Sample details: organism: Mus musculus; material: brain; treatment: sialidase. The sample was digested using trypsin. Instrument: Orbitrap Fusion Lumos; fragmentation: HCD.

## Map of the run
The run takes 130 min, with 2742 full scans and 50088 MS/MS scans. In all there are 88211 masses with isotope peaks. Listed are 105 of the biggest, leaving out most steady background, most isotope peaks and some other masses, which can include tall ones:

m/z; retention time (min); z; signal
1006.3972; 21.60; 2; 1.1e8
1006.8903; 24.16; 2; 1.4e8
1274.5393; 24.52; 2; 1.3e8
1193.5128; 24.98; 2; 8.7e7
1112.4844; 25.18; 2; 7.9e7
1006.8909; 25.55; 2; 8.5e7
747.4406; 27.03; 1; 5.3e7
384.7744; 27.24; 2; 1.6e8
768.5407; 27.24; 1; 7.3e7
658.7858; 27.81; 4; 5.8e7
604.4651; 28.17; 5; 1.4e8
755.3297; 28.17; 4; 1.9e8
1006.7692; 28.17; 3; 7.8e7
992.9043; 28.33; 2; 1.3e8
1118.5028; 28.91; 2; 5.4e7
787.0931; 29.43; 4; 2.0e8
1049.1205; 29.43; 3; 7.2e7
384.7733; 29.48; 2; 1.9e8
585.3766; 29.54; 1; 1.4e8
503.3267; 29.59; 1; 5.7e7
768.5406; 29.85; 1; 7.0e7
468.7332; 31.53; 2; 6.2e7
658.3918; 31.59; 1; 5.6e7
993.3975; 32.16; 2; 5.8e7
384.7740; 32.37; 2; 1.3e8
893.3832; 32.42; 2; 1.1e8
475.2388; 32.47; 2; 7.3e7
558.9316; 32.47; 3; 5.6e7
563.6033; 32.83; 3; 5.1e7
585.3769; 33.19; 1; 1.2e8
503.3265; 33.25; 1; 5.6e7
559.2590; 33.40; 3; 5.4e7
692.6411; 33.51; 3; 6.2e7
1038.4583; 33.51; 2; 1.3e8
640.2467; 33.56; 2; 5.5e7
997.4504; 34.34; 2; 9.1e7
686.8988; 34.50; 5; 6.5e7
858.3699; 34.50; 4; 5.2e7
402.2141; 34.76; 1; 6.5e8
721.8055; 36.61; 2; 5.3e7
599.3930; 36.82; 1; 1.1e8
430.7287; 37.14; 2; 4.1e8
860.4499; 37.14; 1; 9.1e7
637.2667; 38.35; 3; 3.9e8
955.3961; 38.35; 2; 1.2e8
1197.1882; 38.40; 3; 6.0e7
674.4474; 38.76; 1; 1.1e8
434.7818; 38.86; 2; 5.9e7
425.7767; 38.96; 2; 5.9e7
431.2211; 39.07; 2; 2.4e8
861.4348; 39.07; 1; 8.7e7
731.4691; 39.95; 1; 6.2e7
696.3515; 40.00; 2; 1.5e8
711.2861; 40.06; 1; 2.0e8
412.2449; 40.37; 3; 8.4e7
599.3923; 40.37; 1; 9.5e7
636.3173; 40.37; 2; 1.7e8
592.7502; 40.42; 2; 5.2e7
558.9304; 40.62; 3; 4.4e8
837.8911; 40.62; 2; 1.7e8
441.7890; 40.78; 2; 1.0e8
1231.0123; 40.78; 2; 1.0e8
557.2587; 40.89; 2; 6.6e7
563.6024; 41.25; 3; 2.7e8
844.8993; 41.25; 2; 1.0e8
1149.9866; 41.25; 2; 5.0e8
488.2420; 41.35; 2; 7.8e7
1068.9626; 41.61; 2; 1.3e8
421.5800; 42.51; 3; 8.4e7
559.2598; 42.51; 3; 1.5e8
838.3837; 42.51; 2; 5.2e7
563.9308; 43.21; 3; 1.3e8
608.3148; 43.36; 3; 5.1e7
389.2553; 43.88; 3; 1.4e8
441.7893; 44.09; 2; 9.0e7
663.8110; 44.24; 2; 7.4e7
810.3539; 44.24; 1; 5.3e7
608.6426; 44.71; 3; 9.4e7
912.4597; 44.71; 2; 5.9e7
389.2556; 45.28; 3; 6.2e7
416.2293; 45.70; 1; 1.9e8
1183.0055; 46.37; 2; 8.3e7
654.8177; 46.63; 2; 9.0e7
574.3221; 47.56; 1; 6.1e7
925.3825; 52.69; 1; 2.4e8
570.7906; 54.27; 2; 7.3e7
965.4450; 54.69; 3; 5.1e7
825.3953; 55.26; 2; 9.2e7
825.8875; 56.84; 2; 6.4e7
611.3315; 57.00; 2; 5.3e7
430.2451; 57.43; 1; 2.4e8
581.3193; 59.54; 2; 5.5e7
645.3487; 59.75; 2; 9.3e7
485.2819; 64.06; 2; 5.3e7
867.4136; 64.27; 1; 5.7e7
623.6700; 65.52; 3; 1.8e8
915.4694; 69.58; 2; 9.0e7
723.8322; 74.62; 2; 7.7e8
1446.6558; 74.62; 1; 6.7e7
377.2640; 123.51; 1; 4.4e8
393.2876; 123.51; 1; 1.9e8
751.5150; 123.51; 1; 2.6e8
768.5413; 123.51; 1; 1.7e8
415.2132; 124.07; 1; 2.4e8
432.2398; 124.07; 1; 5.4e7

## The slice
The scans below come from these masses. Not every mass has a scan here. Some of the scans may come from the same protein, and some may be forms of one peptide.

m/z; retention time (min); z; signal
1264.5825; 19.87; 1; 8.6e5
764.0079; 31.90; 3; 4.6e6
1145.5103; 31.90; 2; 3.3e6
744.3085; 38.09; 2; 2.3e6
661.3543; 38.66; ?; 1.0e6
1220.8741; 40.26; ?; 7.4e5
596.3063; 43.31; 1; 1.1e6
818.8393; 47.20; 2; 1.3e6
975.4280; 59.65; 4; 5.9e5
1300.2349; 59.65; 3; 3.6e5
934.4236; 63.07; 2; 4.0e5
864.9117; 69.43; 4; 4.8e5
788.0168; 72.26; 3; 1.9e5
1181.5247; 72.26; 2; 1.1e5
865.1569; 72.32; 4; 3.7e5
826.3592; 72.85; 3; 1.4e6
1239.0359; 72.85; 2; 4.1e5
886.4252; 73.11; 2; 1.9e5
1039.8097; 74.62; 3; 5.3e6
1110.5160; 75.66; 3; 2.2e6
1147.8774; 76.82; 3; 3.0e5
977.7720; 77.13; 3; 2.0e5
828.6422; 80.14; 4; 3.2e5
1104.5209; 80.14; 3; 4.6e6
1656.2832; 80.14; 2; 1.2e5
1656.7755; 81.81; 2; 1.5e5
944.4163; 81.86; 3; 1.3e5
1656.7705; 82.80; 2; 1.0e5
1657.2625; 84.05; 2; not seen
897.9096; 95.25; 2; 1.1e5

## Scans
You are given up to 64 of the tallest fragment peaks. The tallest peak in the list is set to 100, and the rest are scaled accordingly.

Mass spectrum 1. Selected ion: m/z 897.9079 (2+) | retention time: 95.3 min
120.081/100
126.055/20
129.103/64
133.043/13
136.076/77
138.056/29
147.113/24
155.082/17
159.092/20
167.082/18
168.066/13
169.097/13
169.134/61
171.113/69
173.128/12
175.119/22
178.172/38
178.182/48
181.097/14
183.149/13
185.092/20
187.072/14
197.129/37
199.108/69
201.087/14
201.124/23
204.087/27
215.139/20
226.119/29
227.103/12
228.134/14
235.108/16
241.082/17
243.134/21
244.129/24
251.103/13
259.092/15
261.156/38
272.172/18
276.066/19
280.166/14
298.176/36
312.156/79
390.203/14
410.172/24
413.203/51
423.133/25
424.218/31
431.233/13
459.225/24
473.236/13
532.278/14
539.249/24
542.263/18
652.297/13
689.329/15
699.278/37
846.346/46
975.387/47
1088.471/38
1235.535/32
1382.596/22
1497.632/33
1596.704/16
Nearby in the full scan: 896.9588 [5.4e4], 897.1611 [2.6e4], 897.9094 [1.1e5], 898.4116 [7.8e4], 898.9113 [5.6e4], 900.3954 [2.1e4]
Sequence: TPVDFFLEFC(cam)DYNK
Assignment confidence: almost certain
What each peak is:
120.081  immonium F
129.103  y1-H2O
133.043  immonium C(cam)
136.076  immonium Y
147.113  y1
169.134  int PV-CO
171.113  a2
181.097  b2-H2O
197.129  int PV
199.108  b2
215.139  int LE-CO
243.134  int LE
244.129  y2-NH3
261.156  y2
276.066  int C(cam)D
280.166  b3-H2O
298.176  b3
312.156  int PVD
390.203  int FLE
410.172  int DFF
413.203  b4
423.133  int FC(cam)D
424.218  y3
459.225  int PVDF
539.249  y4
542.263  b5-H2O
689.329  b6-H2O
699.278  y5
846.346  y6
975.387  y7
1088.471  y8
1235.535  y9
1497.632  y11
1596.704  y12

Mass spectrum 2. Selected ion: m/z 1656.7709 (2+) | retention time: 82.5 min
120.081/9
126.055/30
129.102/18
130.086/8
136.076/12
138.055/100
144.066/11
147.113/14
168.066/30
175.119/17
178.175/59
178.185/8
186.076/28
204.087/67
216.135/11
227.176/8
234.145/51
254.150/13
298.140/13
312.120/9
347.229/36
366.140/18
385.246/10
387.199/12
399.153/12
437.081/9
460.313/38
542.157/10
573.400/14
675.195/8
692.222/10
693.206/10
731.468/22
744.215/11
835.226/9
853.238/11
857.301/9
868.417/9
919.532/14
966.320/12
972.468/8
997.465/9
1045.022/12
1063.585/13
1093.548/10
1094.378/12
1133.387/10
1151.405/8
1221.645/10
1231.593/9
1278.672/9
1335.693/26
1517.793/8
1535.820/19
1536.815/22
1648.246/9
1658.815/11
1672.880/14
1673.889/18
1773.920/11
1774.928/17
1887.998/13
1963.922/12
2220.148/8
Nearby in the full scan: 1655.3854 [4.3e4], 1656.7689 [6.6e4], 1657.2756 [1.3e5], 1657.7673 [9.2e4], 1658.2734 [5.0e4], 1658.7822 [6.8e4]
Sequence: no reliable match

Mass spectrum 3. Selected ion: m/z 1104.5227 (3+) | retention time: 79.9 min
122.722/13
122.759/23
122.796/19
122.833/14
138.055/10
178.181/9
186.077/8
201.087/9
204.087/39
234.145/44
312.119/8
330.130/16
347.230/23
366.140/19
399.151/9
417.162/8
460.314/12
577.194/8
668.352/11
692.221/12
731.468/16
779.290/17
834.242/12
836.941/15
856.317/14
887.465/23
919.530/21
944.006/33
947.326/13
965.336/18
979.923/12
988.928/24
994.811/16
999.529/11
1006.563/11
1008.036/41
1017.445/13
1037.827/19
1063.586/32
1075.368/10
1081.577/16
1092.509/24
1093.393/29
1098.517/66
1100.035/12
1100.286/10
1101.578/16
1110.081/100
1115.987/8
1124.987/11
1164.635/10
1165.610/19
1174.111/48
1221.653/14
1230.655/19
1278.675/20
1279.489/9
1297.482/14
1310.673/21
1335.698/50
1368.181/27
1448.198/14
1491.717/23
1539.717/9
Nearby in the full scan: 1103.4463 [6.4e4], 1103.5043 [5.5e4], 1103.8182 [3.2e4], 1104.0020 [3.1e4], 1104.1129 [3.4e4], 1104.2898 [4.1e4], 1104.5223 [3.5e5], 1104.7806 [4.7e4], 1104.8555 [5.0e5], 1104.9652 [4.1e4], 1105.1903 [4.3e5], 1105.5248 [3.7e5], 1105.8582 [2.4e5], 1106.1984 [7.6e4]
Sequence: EAESC(cam)DC(cam)LQGFQLTHSLGGGTGSGMGTLLISK
Assignment confidence: highly likely
Alternatives: EAESC(cam)DC(cam)LQGFQLTHSLGGGTGSGMGTLLLSK - less likely
Mass alone cannot separate the I and L versions.
What each peak is under the best match:
201.087  b2
234.145  y2
312.119  b3-H2O
330.130  b3
347.230  y3
399.151  b4-H2O
417.162  b4
460.314  y4
577.194  b5
668.352  y15++
692.221  b6
731.468  y7
834.242  b7-H2O
836.941  y18++
887.465  y19++
919.530  y9
944.006  y20++
947.326  b8-H2O
965.336  b8
979.923  b17-H2O++
988.928  b17++
994.811  y29+++
999.529  y21-NH3++
1006.563  y10
1008.036  y21++
1017.445  b18++
1037.827  y30+++
1063.586  y11
1081.577  y22++
1093.393  b9
1098.517  p-H2O+++
1101.578  y23-NH3++
1110.081  y23++
1115.987  b21-H2O++
1124.987  b21++
1164.635  y12
1174.111  y24++
1221.653  y13
1230.655  y25++
1278.675  y14
1297.482  b11
1310.673  y26++
1335.698  y15
1368.181  y27++
1448.198  y28++
1491.717  y29++
1539.717  b30++

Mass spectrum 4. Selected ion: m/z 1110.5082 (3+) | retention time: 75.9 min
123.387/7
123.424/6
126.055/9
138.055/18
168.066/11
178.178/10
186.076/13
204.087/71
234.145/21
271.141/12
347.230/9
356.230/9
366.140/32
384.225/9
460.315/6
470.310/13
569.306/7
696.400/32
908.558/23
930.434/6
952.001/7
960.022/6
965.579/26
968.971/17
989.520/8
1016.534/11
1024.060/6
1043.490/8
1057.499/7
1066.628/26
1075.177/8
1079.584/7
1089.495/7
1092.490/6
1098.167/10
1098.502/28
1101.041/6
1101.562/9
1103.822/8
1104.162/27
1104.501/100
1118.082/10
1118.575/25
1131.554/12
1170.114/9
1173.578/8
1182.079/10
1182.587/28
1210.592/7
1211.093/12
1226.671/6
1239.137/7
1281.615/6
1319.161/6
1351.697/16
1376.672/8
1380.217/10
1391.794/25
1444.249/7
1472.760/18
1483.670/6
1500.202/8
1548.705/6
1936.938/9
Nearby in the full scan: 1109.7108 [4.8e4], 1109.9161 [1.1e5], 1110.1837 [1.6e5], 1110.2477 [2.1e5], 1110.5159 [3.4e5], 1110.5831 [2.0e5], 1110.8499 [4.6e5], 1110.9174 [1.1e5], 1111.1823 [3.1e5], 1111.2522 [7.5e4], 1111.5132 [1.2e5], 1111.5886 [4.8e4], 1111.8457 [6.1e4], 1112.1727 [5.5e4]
Sequence: EAESC(cam)DC(cam)LQGFQ(deam)LTHSLGGGTGSGM(ox)GTLLISK isolated at M+1
Assignment confidence: more likely than not
Alternatives: EAESC(cam)DC(cam)LQ(deam)GFQLTHSLGGGTGSGM(ox)GTLLISK isolated at M+1 - less likely
What each peak is under the best match:
234.145  y2
347.230  y3
460.315  y4
952.001  y20++
1016.534  y21++
1043.490  y30+++
1079.584  y11
1104.162  p-H2O+++
1104.501  p-NH3+++
1118.575  y23++
1173.578  y24-H2O++
1182.587  y24++
1239.137  y25++
1319.161  y26++
1351.697  y15
1376.672  y27++
1500.202  y29++

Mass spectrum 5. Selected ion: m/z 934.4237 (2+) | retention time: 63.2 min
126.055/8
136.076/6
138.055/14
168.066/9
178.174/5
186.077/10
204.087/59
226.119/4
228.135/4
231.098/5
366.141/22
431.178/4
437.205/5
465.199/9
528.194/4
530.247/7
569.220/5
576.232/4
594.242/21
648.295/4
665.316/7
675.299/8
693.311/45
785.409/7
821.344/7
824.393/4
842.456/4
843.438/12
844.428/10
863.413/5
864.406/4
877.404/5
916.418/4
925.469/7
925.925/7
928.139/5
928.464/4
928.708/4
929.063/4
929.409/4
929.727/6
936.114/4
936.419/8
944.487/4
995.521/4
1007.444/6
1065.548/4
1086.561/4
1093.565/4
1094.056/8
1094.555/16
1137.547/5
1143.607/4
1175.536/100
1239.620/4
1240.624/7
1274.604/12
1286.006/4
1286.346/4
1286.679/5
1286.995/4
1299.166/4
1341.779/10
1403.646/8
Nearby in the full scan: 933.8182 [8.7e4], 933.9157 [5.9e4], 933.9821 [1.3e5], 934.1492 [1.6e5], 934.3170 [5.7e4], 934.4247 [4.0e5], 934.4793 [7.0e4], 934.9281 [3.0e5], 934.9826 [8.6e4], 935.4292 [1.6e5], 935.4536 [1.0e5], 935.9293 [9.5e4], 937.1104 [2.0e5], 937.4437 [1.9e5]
Sequence: YSDVEVPASVTGHSFASD
Assignment confidence: highly likely
What each peak is:
136.076  immonium Y
431.178  int SDVE
437.205  a4
465.199  b4
576.232  b5-H2O
594.242  b5
665.316  a6
675.299  b6-H2O
693.311  b6
821.344  y8
824.393  b16++
1007.444  y10
1175.536  y12
1274.604  y13
1403.646  y14

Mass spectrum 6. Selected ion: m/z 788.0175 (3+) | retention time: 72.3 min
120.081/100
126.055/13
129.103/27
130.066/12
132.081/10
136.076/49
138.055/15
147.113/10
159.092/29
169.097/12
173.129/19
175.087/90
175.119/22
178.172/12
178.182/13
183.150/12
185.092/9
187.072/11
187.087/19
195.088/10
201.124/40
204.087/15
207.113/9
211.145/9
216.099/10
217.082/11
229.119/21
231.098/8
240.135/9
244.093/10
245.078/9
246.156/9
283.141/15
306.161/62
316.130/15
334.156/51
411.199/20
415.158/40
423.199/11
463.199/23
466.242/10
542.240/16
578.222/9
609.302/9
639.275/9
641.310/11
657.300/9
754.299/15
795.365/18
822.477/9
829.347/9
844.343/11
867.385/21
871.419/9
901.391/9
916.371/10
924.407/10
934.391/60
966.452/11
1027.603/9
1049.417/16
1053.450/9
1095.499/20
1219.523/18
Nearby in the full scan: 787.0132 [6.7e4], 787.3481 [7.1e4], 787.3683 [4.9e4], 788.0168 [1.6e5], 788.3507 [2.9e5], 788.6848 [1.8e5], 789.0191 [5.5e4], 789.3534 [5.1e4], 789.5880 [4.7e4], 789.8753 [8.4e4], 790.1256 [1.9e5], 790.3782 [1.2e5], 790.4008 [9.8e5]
Sequence: FWEVISDEHGIDPTGTYHGDS
Assignment confidence: highly likely
What each peak is:
120.081  immonium F
136.076  immonium Y
159.092  immonium W
306.161  a2
334.156  b2
415.158  y4
423.199  int HGID
463.199  b3
578.222  y5
657.300  int PTGTYH
844.343  y16++
934.391  y9
1049.417  y10
1219.523  y12

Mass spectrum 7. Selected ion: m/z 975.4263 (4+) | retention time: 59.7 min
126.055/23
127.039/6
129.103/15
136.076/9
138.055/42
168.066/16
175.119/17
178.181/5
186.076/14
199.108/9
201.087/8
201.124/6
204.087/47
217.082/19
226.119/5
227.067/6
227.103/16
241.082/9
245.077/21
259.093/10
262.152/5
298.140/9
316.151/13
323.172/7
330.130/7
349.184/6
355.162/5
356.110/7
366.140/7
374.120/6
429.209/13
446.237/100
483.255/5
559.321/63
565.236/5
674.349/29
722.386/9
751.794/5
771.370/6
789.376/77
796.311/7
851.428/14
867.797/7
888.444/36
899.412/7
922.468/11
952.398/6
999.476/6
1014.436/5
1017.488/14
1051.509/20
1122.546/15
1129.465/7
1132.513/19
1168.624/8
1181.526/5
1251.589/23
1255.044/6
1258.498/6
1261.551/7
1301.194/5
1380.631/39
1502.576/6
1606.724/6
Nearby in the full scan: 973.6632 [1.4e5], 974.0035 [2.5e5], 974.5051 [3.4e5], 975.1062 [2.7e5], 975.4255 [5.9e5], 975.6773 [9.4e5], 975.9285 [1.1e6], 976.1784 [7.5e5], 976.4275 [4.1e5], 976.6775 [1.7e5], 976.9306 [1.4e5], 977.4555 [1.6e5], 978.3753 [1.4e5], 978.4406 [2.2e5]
Sequence: TDVLGVHEAEAEEPEAGKSEAEDDEEDEVDDLPSSR
Assignment confidence: almost certain
What each peak is:
175.119  y1
199.108  int EP-CO
201.087  int EA
217.082  b2
227.067  int ED-H2O
227.103  int EP
241.082  int EE-H2O
245.077  int ED
259.093  int EE
262.152  y2
298.140  b3-H2O
316.151  b3
330.130  int EAE
349.184  y3
355.162  int PEAG
356.110  int DEE-H2O
374.120  int DEE
429.209  y4-NH3
446.237  y4
483.255  int PEAGK
559.321  y5
674.349  y6
722.386  b7
771.370  y7-H2O
789.376  y7
851.428  b8
888.444  y8
922.468  b9
999.476  y9-H2O
1017.488  y9
1051.509  b10
1122.546  b11
1132.513  y10
1251.589  b12
1255.044  b24++
1261.551  y11
1380.631  b13
1606.724  b15

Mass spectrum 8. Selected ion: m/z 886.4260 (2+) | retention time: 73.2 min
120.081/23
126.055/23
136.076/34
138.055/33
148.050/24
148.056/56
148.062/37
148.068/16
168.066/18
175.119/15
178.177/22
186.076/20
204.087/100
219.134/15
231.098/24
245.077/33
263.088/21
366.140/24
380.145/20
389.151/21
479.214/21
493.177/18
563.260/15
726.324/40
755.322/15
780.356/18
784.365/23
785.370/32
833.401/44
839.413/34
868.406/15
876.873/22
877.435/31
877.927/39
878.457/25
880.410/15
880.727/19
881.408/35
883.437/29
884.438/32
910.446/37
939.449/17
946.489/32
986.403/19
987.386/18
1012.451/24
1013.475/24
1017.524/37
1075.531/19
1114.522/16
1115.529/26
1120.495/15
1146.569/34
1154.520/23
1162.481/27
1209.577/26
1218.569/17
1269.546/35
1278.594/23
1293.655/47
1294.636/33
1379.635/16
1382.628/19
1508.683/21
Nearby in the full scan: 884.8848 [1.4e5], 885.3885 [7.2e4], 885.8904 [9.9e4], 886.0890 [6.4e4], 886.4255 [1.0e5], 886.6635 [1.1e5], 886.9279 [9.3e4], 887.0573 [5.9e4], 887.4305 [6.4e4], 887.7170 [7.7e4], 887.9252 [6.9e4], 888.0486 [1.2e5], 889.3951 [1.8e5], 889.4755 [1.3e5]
Sequence: YSEVFEAIN(deam)ITNNEK
Assignment confidence: about even
Alternatives: YSEVFEAINITN(deam)NEK - less likely; YSEVFEAINITNN(deam)EK - less likely
These differ only in where the modification sits.
What each peak is under the best match:
120.081  immonium F
136.076  immonium Y
380.145  b3
479.214  b4
755.322  b6
833.401  y7
939.449  b8
946.489  y8
1017.524  y9
1146.569  y10
1293.655  y11

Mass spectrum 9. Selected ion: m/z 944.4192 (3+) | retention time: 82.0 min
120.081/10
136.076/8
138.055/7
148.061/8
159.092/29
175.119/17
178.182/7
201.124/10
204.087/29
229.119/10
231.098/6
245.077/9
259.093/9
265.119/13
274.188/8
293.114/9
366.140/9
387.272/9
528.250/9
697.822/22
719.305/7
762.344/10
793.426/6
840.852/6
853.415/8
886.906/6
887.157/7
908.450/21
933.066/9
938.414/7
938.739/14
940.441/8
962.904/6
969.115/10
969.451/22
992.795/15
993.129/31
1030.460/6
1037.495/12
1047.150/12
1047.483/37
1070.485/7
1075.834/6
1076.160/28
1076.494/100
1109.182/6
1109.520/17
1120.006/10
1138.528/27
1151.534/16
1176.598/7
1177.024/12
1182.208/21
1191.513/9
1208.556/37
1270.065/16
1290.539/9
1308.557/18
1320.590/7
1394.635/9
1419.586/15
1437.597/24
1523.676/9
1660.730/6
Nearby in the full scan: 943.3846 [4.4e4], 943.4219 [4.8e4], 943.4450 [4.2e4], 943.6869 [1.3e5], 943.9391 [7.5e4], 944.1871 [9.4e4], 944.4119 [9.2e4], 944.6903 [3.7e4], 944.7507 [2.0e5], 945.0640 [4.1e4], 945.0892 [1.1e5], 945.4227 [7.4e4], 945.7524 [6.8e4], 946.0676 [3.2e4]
Sequence: EYWDYESHVVEWGNQ(deam)DDYQLVR
Assignment confidence: highly likely
What each peak is:
136.076  immonium Y
159.092  immonium W
175.119  y1
201.124  int VE-CO
229.119  int VE
245.077  int Q(deam)D
265.119  a2
274.188  y2
293.114  b2
387.272  y3
697.822  y11++
719.305  b11++
762.344  y12++
793.426  y6
840.852  b13++
908.450  y7
938.414  p-H2O+++
938.739  p-NH3+++
1037.495  y8
1151.534  y9
1177.024  y19++
1208.556  y10
1270.065  y20++
1290.539  b10-H2O
1308.557  b10
1394.635  y11
1419.586  b11-H2O
1437.597  b11
1523.676  y12

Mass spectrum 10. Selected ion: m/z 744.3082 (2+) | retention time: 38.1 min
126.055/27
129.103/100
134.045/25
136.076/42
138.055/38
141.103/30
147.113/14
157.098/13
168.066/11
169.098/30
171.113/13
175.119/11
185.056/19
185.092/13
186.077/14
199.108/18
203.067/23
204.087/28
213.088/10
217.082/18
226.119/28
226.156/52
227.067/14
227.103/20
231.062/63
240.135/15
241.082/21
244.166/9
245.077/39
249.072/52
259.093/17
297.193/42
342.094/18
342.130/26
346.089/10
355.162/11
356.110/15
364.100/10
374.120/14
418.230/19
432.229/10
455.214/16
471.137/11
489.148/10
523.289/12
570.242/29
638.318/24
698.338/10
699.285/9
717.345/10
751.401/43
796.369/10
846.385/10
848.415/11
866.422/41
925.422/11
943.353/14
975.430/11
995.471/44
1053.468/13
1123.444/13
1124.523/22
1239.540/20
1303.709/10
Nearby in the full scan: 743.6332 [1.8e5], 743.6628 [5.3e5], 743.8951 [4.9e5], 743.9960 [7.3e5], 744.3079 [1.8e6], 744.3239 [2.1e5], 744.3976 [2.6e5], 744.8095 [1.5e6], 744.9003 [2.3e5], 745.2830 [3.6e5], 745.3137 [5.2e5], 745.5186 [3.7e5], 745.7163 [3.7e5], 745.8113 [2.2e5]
Sequence: APKPEDIDEEDDD
Assignment confidence: almost certain
What each peak is:
134.045  y1
141.103  a2
169.098  b2
231.062  y2-H2O
249.072  y2
297.193  b3
342.130  int PED
346.089  y3-H2O
356.110  int DEE-H2O
364.100  y3
374.120  int DEE
455.214  int PEDI
489.148  int DEED
523.289  b5
570.242  int PEDID
638.318  b6
699.285  int PEDIDE
751.401  b7
848.415  b8-H2O
866.422  b8
995.471  b9
1124.523  b10
1239.540  b11

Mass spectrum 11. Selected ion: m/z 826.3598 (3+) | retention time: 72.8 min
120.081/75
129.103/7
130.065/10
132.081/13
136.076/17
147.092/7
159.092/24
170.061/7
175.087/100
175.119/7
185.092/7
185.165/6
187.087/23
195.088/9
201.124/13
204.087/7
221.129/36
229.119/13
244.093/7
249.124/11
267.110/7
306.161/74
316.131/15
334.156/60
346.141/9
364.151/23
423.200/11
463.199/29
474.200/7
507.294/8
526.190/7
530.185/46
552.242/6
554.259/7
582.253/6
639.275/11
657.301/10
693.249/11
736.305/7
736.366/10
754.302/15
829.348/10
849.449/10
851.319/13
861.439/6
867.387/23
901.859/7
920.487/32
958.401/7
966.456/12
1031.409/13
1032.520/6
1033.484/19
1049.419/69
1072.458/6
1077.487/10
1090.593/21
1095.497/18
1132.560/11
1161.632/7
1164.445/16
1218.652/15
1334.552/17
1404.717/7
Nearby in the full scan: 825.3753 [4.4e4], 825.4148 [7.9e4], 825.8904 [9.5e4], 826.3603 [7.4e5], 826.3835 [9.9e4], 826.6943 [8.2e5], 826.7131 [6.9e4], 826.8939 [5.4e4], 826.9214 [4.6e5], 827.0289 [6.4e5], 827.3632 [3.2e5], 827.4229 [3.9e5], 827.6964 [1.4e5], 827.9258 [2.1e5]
Compared with scan 6, the neutral mass is about 115.03 Da heavier. Shared peaks include that scan's b2 and b3. Shifted by that mass: scan 6's y4 to 530.185 (y5 here), y5 to 693.249 (y6 here), y9 to 1049.419 (y10 here), y10 to 1164.445 (y11 here), y12 to 1334.552 (y13 here).
Sequence: FWEVISDEHGIDPTGTYHGDSD
Assignment confidence: almost certain
What each peak is:
120.081  immonium F
136.076  immonium Y
159.092  immonium W
195.088  int HG
201.124  int IS
229.119  int EV
267.110  int EH
306.161  a2
316.131  int WE
334.156  b2
423.200  int HGID
463.199  b3
530.185  y5
639.275  y12++
657.301  int PTGTYH
693.249  y6
736.305  y14++
851.319  y8
901.859  y17++
958.401  y18++
1031.409  y10-H2O
1049.419  y10
1072.458  y20++
1164.445  y11
1334.552  y13

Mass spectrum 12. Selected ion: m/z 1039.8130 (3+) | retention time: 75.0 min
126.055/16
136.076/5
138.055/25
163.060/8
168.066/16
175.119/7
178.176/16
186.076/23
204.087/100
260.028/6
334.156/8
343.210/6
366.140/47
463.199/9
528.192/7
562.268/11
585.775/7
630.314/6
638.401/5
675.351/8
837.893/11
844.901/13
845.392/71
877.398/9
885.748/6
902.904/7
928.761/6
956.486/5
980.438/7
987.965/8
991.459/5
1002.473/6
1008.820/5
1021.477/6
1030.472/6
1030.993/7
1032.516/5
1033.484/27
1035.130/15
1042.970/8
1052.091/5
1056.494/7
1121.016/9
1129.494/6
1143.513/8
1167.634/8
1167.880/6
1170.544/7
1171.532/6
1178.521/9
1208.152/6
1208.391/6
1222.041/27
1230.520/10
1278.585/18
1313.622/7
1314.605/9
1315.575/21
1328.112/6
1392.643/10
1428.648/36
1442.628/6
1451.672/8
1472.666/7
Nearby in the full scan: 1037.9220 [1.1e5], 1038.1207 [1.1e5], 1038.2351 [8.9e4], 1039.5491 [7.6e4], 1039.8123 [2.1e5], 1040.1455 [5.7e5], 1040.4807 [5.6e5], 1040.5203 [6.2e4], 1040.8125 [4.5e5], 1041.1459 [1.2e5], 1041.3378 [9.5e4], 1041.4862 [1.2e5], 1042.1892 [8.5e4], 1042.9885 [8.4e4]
Compared with scan 11, the neutral mass is about 640.36 Da heavier. Shared peaks include scan 11's b2 and b3. Moved by the same mass, divided by the ion's charge: scan 11's y5 to 1170.544 (y10 here), y14++ to 1056.494 (y19++ here), y17++ to 1222.041 (y22++ here), y18++ to 1278.585 (y23++ here), y20++ to 1392.643 (y25++ here).
Sequence: FWEVISDEHGIDPTGTYHGDSDLQ(deam)LER
Assignment confidence: about even
What each peak is:
136.076  immonium Y
175.119  y1
334.156  b2
463.199  b3
562.268  b4
585.775  y10++
675.351  b5
845.392  y15++
885.748  y24+++
902.904  y16++
928.761  y25+++
987.965  y18++
1033.484  y9
1042.970  b18++
1056.494  y19++
1121.016  y20++
1143.513  b9
1170.544  y10
1178.521  y21++
1222.041  y22++
1278.585  y23++
1313.622  b11
1328.112  y24++
1392.643  y25++
1428.648  b12

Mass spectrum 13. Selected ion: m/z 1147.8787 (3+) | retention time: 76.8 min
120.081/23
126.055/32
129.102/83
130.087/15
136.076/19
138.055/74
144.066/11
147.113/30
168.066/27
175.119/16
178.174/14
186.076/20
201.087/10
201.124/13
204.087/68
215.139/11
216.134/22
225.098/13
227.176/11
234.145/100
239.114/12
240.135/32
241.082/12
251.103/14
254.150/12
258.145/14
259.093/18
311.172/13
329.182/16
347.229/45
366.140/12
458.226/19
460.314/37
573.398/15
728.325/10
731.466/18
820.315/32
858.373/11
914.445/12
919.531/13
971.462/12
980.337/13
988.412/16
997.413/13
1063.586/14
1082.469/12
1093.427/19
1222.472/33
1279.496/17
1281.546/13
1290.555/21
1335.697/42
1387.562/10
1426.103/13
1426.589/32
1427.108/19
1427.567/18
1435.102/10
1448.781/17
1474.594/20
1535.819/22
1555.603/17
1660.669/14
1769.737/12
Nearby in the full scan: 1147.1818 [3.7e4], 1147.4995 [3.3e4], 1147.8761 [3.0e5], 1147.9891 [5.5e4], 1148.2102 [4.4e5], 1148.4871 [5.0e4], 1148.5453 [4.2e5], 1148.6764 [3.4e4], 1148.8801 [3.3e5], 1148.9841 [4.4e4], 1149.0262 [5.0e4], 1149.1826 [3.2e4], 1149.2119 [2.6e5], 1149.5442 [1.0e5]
Sequence: KEAESC(cam)DC(cam)LQ(deam)GFQ(deam)LTHSLGGGTGSGMGTLLISK
Assignment confidence: about even
Alternatives: KEAESC(cam)DC(cam)LQ(deam)GFQ(deam)LTHSLGGGTGSGMGTLLLSK - about even
Mass alone cannot separate the I and L versions.
What each peak is under the best match:
120.081  immonium F
129.102  y1-H2O
130.087  y1-NH3
147.113  y1
201.087  int EA
201.124  int SL
215.139  int LT
216.134  y2-H2O
225.098  int HS
227.176  int LL
234.145  y2
239.114  int TH
240.135  b2-H2O
258.145  b2
311.172  b3-H2O
329.182  b3
347.229  y3
458.226  b4
460.314  y4
573.398  y5
731.466  y7
820.315  b7
919.531  y9
980.337  b8
988.412  b17-H2O++
997.413  b17++
1063.586  y11
1082.469  b19++
1093.427  b9
1222.472  b10
1279.496  b11
1281.546  b25-H2O++
1290.555  b25++
1335.697  y15
1426.103  b28-H2O++
1435.102  b28++
1448.781  y16
1535.819  y17
1555.603  b13
1769.737  b15

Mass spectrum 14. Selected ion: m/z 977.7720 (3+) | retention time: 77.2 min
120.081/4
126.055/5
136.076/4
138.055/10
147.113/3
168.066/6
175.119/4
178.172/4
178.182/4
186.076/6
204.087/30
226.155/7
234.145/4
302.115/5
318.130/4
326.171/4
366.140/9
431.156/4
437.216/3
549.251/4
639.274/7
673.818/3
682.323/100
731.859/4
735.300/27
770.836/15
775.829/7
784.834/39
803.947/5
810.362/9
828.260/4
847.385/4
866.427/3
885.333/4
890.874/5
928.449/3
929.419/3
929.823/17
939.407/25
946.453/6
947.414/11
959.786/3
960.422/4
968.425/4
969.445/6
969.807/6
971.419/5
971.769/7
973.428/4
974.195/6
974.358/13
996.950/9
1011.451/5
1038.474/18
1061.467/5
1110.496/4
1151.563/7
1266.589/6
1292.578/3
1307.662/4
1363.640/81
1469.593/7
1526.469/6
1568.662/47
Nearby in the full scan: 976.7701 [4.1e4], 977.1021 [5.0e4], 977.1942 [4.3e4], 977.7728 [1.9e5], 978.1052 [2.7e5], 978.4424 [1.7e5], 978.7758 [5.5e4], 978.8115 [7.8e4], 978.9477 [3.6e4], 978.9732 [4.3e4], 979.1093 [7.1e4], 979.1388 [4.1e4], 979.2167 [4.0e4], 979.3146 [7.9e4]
Sequence: APKPEDIDEEDDDVPDLVENFDEASK
Assignment confidence: highly likely
What each peak is:
120.081  immonium F
147.113  y1
226.155  int PK
234.145  y2
326.171  int PDL
549.251  y5
682.323  y12++
731.859  y13++
735.300  b13++
775.829  b14-H2O++
784.834  b14++
810.362  y7
866.427  b8
890.874  b16++
939.407  y8
947.414  b17++
971.769  p-H2O+++
996.950  b18++
1038.474  y9
1061.467  b19++
1151.563  y10
1266.589  y11
1363.640  y12
1469.593  b13
1568.662  b14

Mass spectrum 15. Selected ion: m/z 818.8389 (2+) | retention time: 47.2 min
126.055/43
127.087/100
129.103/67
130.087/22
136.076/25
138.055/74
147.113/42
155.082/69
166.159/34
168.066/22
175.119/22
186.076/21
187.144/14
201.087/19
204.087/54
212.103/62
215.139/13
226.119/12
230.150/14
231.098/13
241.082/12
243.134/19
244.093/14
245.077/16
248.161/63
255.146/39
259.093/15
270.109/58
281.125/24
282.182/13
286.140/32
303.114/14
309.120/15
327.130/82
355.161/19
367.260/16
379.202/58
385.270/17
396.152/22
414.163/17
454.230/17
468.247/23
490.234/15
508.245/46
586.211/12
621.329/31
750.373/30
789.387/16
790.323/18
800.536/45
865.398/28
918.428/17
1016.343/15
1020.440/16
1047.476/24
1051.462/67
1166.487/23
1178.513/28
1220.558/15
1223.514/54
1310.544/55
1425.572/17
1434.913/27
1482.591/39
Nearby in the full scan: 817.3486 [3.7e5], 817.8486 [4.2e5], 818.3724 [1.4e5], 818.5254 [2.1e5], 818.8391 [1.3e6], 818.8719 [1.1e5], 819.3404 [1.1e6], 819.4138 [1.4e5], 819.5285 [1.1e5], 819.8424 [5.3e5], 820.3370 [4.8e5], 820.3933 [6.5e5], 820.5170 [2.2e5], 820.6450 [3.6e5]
Sequence: GPGDSGDGEDELEMTK
Assignment confidence: almost certain
What each peak is:
127.087  a2
129.103  y1-H2O
130.087  y1-NH3
147.113  y1
155.082  b2
212.103  b3
215.139  int EL-CO
230.150  y2-H2O
243.134  int EL
245.077  int ED
248.161  y2
270.109  int PGD
309.120  b4-H2O
327.130  b4
379.202  y3
396.152  b5-H2O
414.163  b5
490.234  y4-H2O
508.245  y4
586.211  b7
621.329  y5
750.373  y6
790.323  y15++
865.398  y7
1016.343  b11
1051.462  y9
1166.487  y10
1223.514  y11
1310.544  y12
1425.572  y13
1482.591  y14

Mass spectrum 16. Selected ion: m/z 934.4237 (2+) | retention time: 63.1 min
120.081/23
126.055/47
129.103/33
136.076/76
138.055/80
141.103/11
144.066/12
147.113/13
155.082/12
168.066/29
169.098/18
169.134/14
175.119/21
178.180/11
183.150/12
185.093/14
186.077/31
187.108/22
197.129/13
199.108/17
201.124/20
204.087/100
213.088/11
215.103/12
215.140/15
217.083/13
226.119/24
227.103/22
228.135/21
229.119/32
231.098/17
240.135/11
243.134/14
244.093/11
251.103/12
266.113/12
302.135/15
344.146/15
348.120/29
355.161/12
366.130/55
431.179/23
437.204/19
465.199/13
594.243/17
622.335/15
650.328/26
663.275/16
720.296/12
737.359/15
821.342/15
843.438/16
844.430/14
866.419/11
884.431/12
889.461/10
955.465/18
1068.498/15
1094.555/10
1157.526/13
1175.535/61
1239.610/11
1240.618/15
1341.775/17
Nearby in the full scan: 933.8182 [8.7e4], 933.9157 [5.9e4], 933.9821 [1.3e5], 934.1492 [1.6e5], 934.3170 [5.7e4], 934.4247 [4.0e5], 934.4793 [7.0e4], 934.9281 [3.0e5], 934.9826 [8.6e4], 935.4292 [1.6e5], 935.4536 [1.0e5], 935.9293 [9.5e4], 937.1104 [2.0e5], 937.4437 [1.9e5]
Same precursor as scan 5 and at about the same time. The peaks in common include scan 5's b4, b5, y8 and y12.
Sequence: YSDVEVPASVTGHSFASD
Assignment confidence: highly likely
What each peak is:
120.081  immonium F
136.076  immonium Y
251.103  b2
302.135  int SDV
344.146  int DVE
348.120  b3-H2O
366.130  b3
431.179  int SDVE
437.204  a4
465.199  b4
594.243  b5
663.275  y6
720.296  y7
821.342  y8
1157.526  y12-H2O
1175.535  y12

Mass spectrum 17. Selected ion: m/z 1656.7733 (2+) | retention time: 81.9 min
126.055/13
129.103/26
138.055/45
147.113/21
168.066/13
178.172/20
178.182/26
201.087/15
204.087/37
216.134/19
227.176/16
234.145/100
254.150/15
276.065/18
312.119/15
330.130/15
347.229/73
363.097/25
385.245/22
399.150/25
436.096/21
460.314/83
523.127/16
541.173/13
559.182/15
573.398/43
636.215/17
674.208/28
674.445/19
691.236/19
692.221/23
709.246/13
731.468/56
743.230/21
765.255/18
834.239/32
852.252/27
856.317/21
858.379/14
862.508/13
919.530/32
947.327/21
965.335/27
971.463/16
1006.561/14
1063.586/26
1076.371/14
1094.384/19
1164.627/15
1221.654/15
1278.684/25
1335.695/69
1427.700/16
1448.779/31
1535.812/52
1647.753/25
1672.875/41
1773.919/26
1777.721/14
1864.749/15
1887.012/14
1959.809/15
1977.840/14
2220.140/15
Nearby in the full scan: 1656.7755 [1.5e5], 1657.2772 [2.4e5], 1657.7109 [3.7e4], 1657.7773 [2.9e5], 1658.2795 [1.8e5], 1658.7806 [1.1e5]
Against scan 3, the neutral mass is about 0.99 Da heavier. The peaks in common include that scan's y7, y9, y10, y11, y12, y13, y14 and y15. Shifted by that mass: that scan's b9 to 1094.384.
Sequence: EAESC(cam)DC(cam)LQ(deam)GFQLTHSLGGGTGSGMGTLLISK
Assignment confidence: about even
Alternatives: EAESC(cam)DC(cam)LQGFQ(deam)LTHSLGGGTGSGMGTLLISK - less likely; EAESC(cam)DC(cam)LQGFQ(deam)LTHSLGGGTGSGMGTLLLSK - less likely
What each peak is under the best match:
129.103  y1-H2O
147.113  y1
201.087  b2
216.134  y2-H2O
227.176  int LL
234.145  y2
276.065  int C(cam)D
312.119  b3-H2O
330.130  b3
347.229  y3
363.097  int SC(cam)D
385.245  int GTLL
399.150  b4-H2O
436.096  int C(cam)DC(cam)
460.314  y4
523.127  int SC(cam)DC(cam)
559.182  b5-H2O
573.398  y5
674.208  b6-H2O
674.445  y6
692.221  b6
731.468  y7
834.239  b7-H2O
852.252  b7
862.508  y8
919.530  y9
947.327  b8-H2O
965.335  b8
1006.561  y10
1063.586  y11
1076.371  b9-H2O
1094.384  b9
1164.627  y12
1221.654  y13
1278.684  y14
1335.695  y15
1448.779  y16
1535.812  y17
1647.753  p-H2O++
1672.875  y18
1773.919  y19
1777.721  b15
1864.749  b16
1887.012  y20
1959.809  b17-H2O
1977.840  b17

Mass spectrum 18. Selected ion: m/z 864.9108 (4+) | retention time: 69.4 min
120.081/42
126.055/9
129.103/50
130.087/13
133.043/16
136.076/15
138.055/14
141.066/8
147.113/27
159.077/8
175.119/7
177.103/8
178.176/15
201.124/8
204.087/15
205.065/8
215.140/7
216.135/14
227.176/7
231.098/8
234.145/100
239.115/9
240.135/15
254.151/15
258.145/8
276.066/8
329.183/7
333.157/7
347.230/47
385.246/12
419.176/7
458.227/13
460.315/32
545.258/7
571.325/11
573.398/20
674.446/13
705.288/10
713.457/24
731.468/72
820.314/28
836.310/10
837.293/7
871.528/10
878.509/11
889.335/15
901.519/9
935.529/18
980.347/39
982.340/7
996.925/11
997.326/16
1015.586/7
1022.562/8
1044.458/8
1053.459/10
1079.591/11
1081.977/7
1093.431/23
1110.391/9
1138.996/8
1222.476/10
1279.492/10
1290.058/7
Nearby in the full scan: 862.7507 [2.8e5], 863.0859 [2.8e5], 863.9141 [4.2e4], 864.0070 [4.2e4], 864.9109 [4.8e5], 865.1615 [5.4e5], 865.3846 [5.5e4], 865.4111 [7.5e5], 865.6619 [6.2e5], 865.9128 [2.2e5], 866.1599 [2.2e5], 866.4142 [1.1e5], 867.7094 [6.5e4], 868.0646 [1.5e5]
Sequence: KEAESC(cam)DC(cam)LQ(deam)GFQLTHSLGGGTGSGM(ox)GTLLISK
Assignment confidence: about even
Alternatives: KEAESC(cam)DC(cam)LQ(deam)GFQLTHSLGGGTGSGM(ox)GTLLLSK - about even
Mass alone cannot separate the I and L versions.
What each peak is under the best match:
120.081  immonium F
129.103  y1-H2O
130.087  y1-NH3
133.043  immonium C(cam)
141.066  int GT-H2O
147.113  y1
159.077  int GT
201.124  int SL
205.065  int GM(ox)
215.140  int LT
216.135  y2-H2O
227.176  int LL
234.145  y2
239.115  int TH
240.135  b2-H2O
258.145  b2
276.066  int C(cam)D
329.183  b3
333.157  int GFQ
347.230  y3
385.246  int GTLL
458.227  b4
460.315  y4
545.258  b5
573.398  y5
674.446  y6
705.288  b6
713.457  y7-H2O
731.468  y7
820.314  b7
871.528  y9-CH4SO
878.509  y8
935.529  y9
980.347  b8
996.925  b17++
1015.586  y11-CH4SO
1022.562  y10
1044.458  b18-H2O++
1053.459  b18++
1081.977  b19++
1093.431  b9
1138.996  b21++
1222.476  b10
1279.492  b11
1290.058  b25++

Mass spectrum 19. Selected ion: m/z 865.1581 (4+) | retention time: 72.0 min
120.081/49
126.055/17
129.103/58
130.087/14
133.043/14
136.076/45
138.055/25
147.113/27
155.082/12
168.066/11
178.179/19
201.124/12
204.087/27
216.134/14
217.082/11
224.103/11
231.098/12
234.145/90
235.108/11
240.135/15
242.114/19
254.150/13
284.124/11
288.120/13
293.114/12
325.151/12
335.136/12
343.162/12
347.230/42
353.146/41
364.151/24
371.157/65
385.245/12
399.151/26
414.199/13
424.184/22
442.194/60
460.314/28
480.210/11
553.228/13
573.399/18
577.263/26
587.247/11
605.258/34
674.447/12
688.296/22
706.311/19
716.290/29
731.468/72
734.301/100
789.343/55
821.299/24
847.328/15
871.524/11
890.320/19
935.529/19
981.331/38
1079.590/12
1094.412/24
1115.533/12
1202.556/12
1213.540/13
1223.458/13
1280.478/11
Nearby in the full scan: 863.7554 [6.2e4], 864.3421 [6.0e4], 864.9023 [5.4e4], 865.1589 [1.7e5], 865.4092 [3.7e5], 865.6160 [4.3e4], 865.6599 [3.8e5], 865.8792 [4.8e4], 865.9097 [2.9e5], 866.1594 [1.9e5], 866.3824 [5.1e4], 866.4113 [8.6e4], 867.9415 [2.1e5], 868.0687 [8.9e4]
Sequence: no reliable match

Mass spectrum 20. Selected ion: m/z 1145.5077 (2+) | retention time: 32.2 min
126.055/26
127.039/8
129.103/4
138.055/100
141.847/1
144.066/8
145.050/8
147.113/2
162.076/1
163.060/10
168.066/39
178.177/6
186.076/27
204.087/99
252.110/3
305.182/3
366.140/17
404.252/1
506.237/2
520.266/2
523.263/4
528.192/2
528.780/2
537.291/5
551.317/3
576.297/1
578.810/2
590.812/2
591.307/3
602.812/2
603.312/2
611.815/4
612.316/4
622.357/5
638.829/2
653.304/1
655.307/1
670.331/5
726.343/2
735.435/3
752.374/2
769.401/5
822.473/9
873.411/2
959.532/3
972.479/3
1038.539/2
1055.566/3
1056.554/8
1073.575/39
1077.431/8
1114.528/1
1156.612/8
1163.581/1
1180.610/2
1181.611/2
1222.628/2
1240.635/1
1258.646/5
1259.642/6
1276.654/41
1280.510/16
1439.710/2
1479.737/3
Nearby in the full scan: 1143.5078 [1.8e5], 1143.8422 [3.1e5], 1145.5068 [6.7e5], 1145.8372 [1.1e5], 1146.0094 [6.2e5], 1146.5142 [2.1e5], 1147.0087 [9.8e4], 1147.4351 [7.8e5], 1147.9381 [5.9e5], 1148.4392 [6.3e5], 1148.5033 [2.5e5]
Sequence: N(HexNAc2Hex5)HSLAFVGTK
Assignment confidence: highly likely
What each peak is:
129.103  y1-H2O
138.055  HexNAc fragment
144.066  HexNAc fragment
147.113  y1
168.066  HexNAc-2H2O
186.076  HexNAc-H2O
204.087  HexNAc
252.110  b2
305.182  y3
366.140  HexHexNAc
404.252  y4
506.237  b5-NH3
523.263  b5
528.192  Hex2HexNAc
537.291  Y0++
551.317  y5
622.357  y6
638.829  Y1++
653.304  b6-NH3
670.331  b6
735.435  y7
752.374  b7-NH3
769.401  b7
822.473  y8
959.532  y9
1073.575  Y0
1276.654  Y1
1479.737  Y2

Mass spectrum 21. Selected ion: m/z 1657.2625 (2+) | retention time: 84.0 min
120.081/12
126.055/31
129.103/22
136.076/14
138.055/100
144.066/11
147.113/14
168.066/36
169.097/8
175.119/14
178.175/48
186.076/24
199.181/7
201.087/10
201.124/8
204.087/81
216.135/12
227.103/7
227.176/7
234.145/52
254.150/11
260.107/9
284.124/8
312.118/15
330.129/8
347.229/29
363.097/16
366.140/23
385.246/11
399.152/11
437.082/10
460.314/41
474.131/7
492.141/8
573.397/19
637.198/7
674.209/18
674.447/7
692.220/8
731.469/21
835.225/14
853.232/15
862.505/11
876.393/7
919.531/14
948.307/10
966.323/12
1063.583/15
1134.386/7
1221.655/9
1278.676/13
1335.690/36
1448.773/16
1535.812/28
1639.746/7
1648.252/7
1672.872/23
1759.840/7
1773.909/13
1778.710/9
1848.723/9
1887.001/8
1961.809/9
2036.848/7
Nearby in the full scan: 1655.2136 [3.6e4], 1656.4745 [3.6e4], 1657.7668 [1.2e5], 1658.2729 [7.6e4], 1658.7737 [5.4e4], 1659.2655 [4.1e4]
Sequence: EAESC(cam)DC(cam)LQ(deam)GFQ(deam)LTHSLGGGTGSGMGTLLISK
Assignment confidence: less likely
Alternatives: EAESC(cam)DC(cam)LQ(deam)GFQ(deam)LTHSLGGGTGSGMGTLLLSK - less likely
Mass alone cannot separate the I and L versions.
What each peak is under the best match:
120.081  immonium F
129.103  y1-H2O
147.113  y1
199.181  int LL-CO
201.087  b2
201.124  int SL
216.135  y2-H2O
227.176  int LL
234.145  y2
312.118  b3-H2O
330.129  b3
347.229  y3
363.097  int SC(cam)D
385.246  int GTLL
399.152  b4-H2O
460.314  y4
492.141  int ESC(cam)D
573.397  y5
674.209  b6-H2O
674.447  y6
692.220  b6
731.469  y7
862.505  y8
919.531  y9
1063.583  y11
1221.655  y13
1278.676  y14
1335.690  y15
1448.773  y16
1535.812  y17
1648.252  p-H2O++
1672.872  y18
1773.909  y19
1778.710  b15
1848.723  b16-NH3
1887.001  y20
1961.809  b17-NH3

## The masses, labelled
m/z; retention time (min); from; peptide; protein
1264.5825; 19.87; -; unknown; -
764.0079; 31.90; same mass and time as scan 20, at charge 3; N(HexNAc2Hex5)HSLAFVGTK; Plxna4
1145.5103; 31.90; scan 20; N(HexNAc2Hex5)HSLAFVGTK; Plxna4
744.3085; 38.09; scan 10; APKPEDIDEEDDD; Btf3l4
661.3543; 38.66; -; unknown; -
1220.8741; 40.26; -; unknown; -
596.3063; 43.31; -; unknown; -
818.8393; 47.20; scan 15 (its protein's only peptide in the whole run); GPGDSGDGEDELEMTK; Kcnc1 (rests on one peptide)
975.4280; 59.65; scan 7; TDVLGVHEAEAEEPEAGKSEAEDDEEDEVDDLPSSR; Ksr1
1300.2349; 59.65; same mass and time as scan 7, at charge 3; TDVLGVHEAEAEEPEAGKSEAEDDEEDEVDDLPSSR; Ksr1
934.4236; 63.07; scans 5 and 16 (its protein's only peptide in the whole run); YSDVEVPASVTGHSFASD; Add1 (rests on one peptide)
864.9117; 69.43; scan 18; KEAESC(cam)DC(cam)LQ(deam)GFQLTHSLGGGTGSGM(ox)GTLLISK (I or L uncertain); Tubb4b (or a close relative)
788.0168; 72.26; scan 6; FWEVISDEHGIDPTGTYHGDS; Tubb4b (or a close relative)
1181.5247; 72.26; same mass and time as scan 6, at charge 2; FWEVISDEHGIDPTGTYHGDS; Tubb4b (or a close relative)
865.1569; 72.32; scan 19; unknown; -
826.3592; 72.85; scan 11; FWEVISDEHGIDPTGTYHGDSD; Tubb4b (or a close relative)
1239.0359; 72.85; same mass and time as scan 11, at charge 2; FWEVISDEHGIDPTGTYHGDSD; Tubb4b (or a close relative)
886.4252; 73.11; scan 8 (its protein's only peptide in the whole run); YSEVFEAIN(deam)ITNNEK (site uncertain); Csnk2a1 (or a close relative) (rests on one peptide)
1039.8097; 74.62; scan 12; FWEVISDEHGIDPTGTYHGDSDLQ(deam)LER (uncertain); Tubb4b (or a close relative), if the peptide is right
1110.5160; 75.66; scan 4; EAESC(cam)DC(cam)LQGFQ(deam)LTHSLGGGTGSGM(ox)GTLLISK isolated at M+1 (uncertain); Tubb4b (or a close relative), if the peptide is right
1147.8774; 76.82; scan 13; KEAESC(cam)DC(cam)LQ(deam)GFQ(deam)LTHSLGGGTGSGMGTLLISK (I or L uncertain); Tubb4b (or a close relative)
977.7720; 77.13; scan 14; APKPEDIDEEDDDVPDLVENFDEASK; Btf3l4
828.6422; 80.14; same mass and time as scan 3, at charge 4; EAESC(cam)DC(cam)LQGFQLTHSLGGGTGSGMGTLLISK; Tubb4b (or a close relative)
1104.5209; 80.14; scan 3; EAESC(cam)DC(cam)LQGFQLTHSLGGGTGSGMGTLLISK; Tubb4b (or a close relative)
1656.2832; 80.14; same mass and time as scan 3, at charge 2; EAESC(cam)DC(cam)LQGFQLTHSLGGGTGSGMGTLLISK; Tubb4b (or a close relative)
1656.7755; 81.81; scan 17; EAESC(cam)DC(cam)LQ(deam)GFQLTHSLGGGTGSGMGTLLISK (site uncertain); Tubb4b (or a close relative)
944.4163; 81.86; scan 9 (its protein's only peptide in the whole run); EYWDYESHVVEWGNQ(deam)DDYQLVR; Csnk2a1 (or a close relative) (rests on one peptide)
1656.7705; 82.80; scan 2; unknown; -
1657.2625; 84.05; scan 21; EAESC(cam)DC(cam)LQ(deam)GFQ(deam)LTHSLGGGTGSGMGTLLISK (only a guess); Tubb4b (or a close relative), if the peptide is right
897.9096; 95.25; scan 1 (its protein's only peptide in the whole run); TPVDFFLEFC(cam)DYNK; Fscn1 (rests on one peptide)

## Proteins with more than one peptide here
- Scans 3, 6, 11, 13, 17 and 18: 4 peptides of Tubulin beta-4B chain (Tubb4b, P68372). These scans cover residues 20-41 and 122-154 of its 445 residues. Each could also come from a close relative. Scans 4, 12 and 21 may belong here too.
- Scans 8 and 9: 2 peptides of Casein kinase II subunit alpha (Csnk2a1, Q60737). These scans cover residues 22-43 and 50-64 of its 391 residues. Each could also come from a close relative.
- Scans 10 and 14: 2 peptides of Transcription factor BTF3 homolog 4 (Btf3l4, Q9CQH7). These scans cover residues 129-154 of its 158 residues.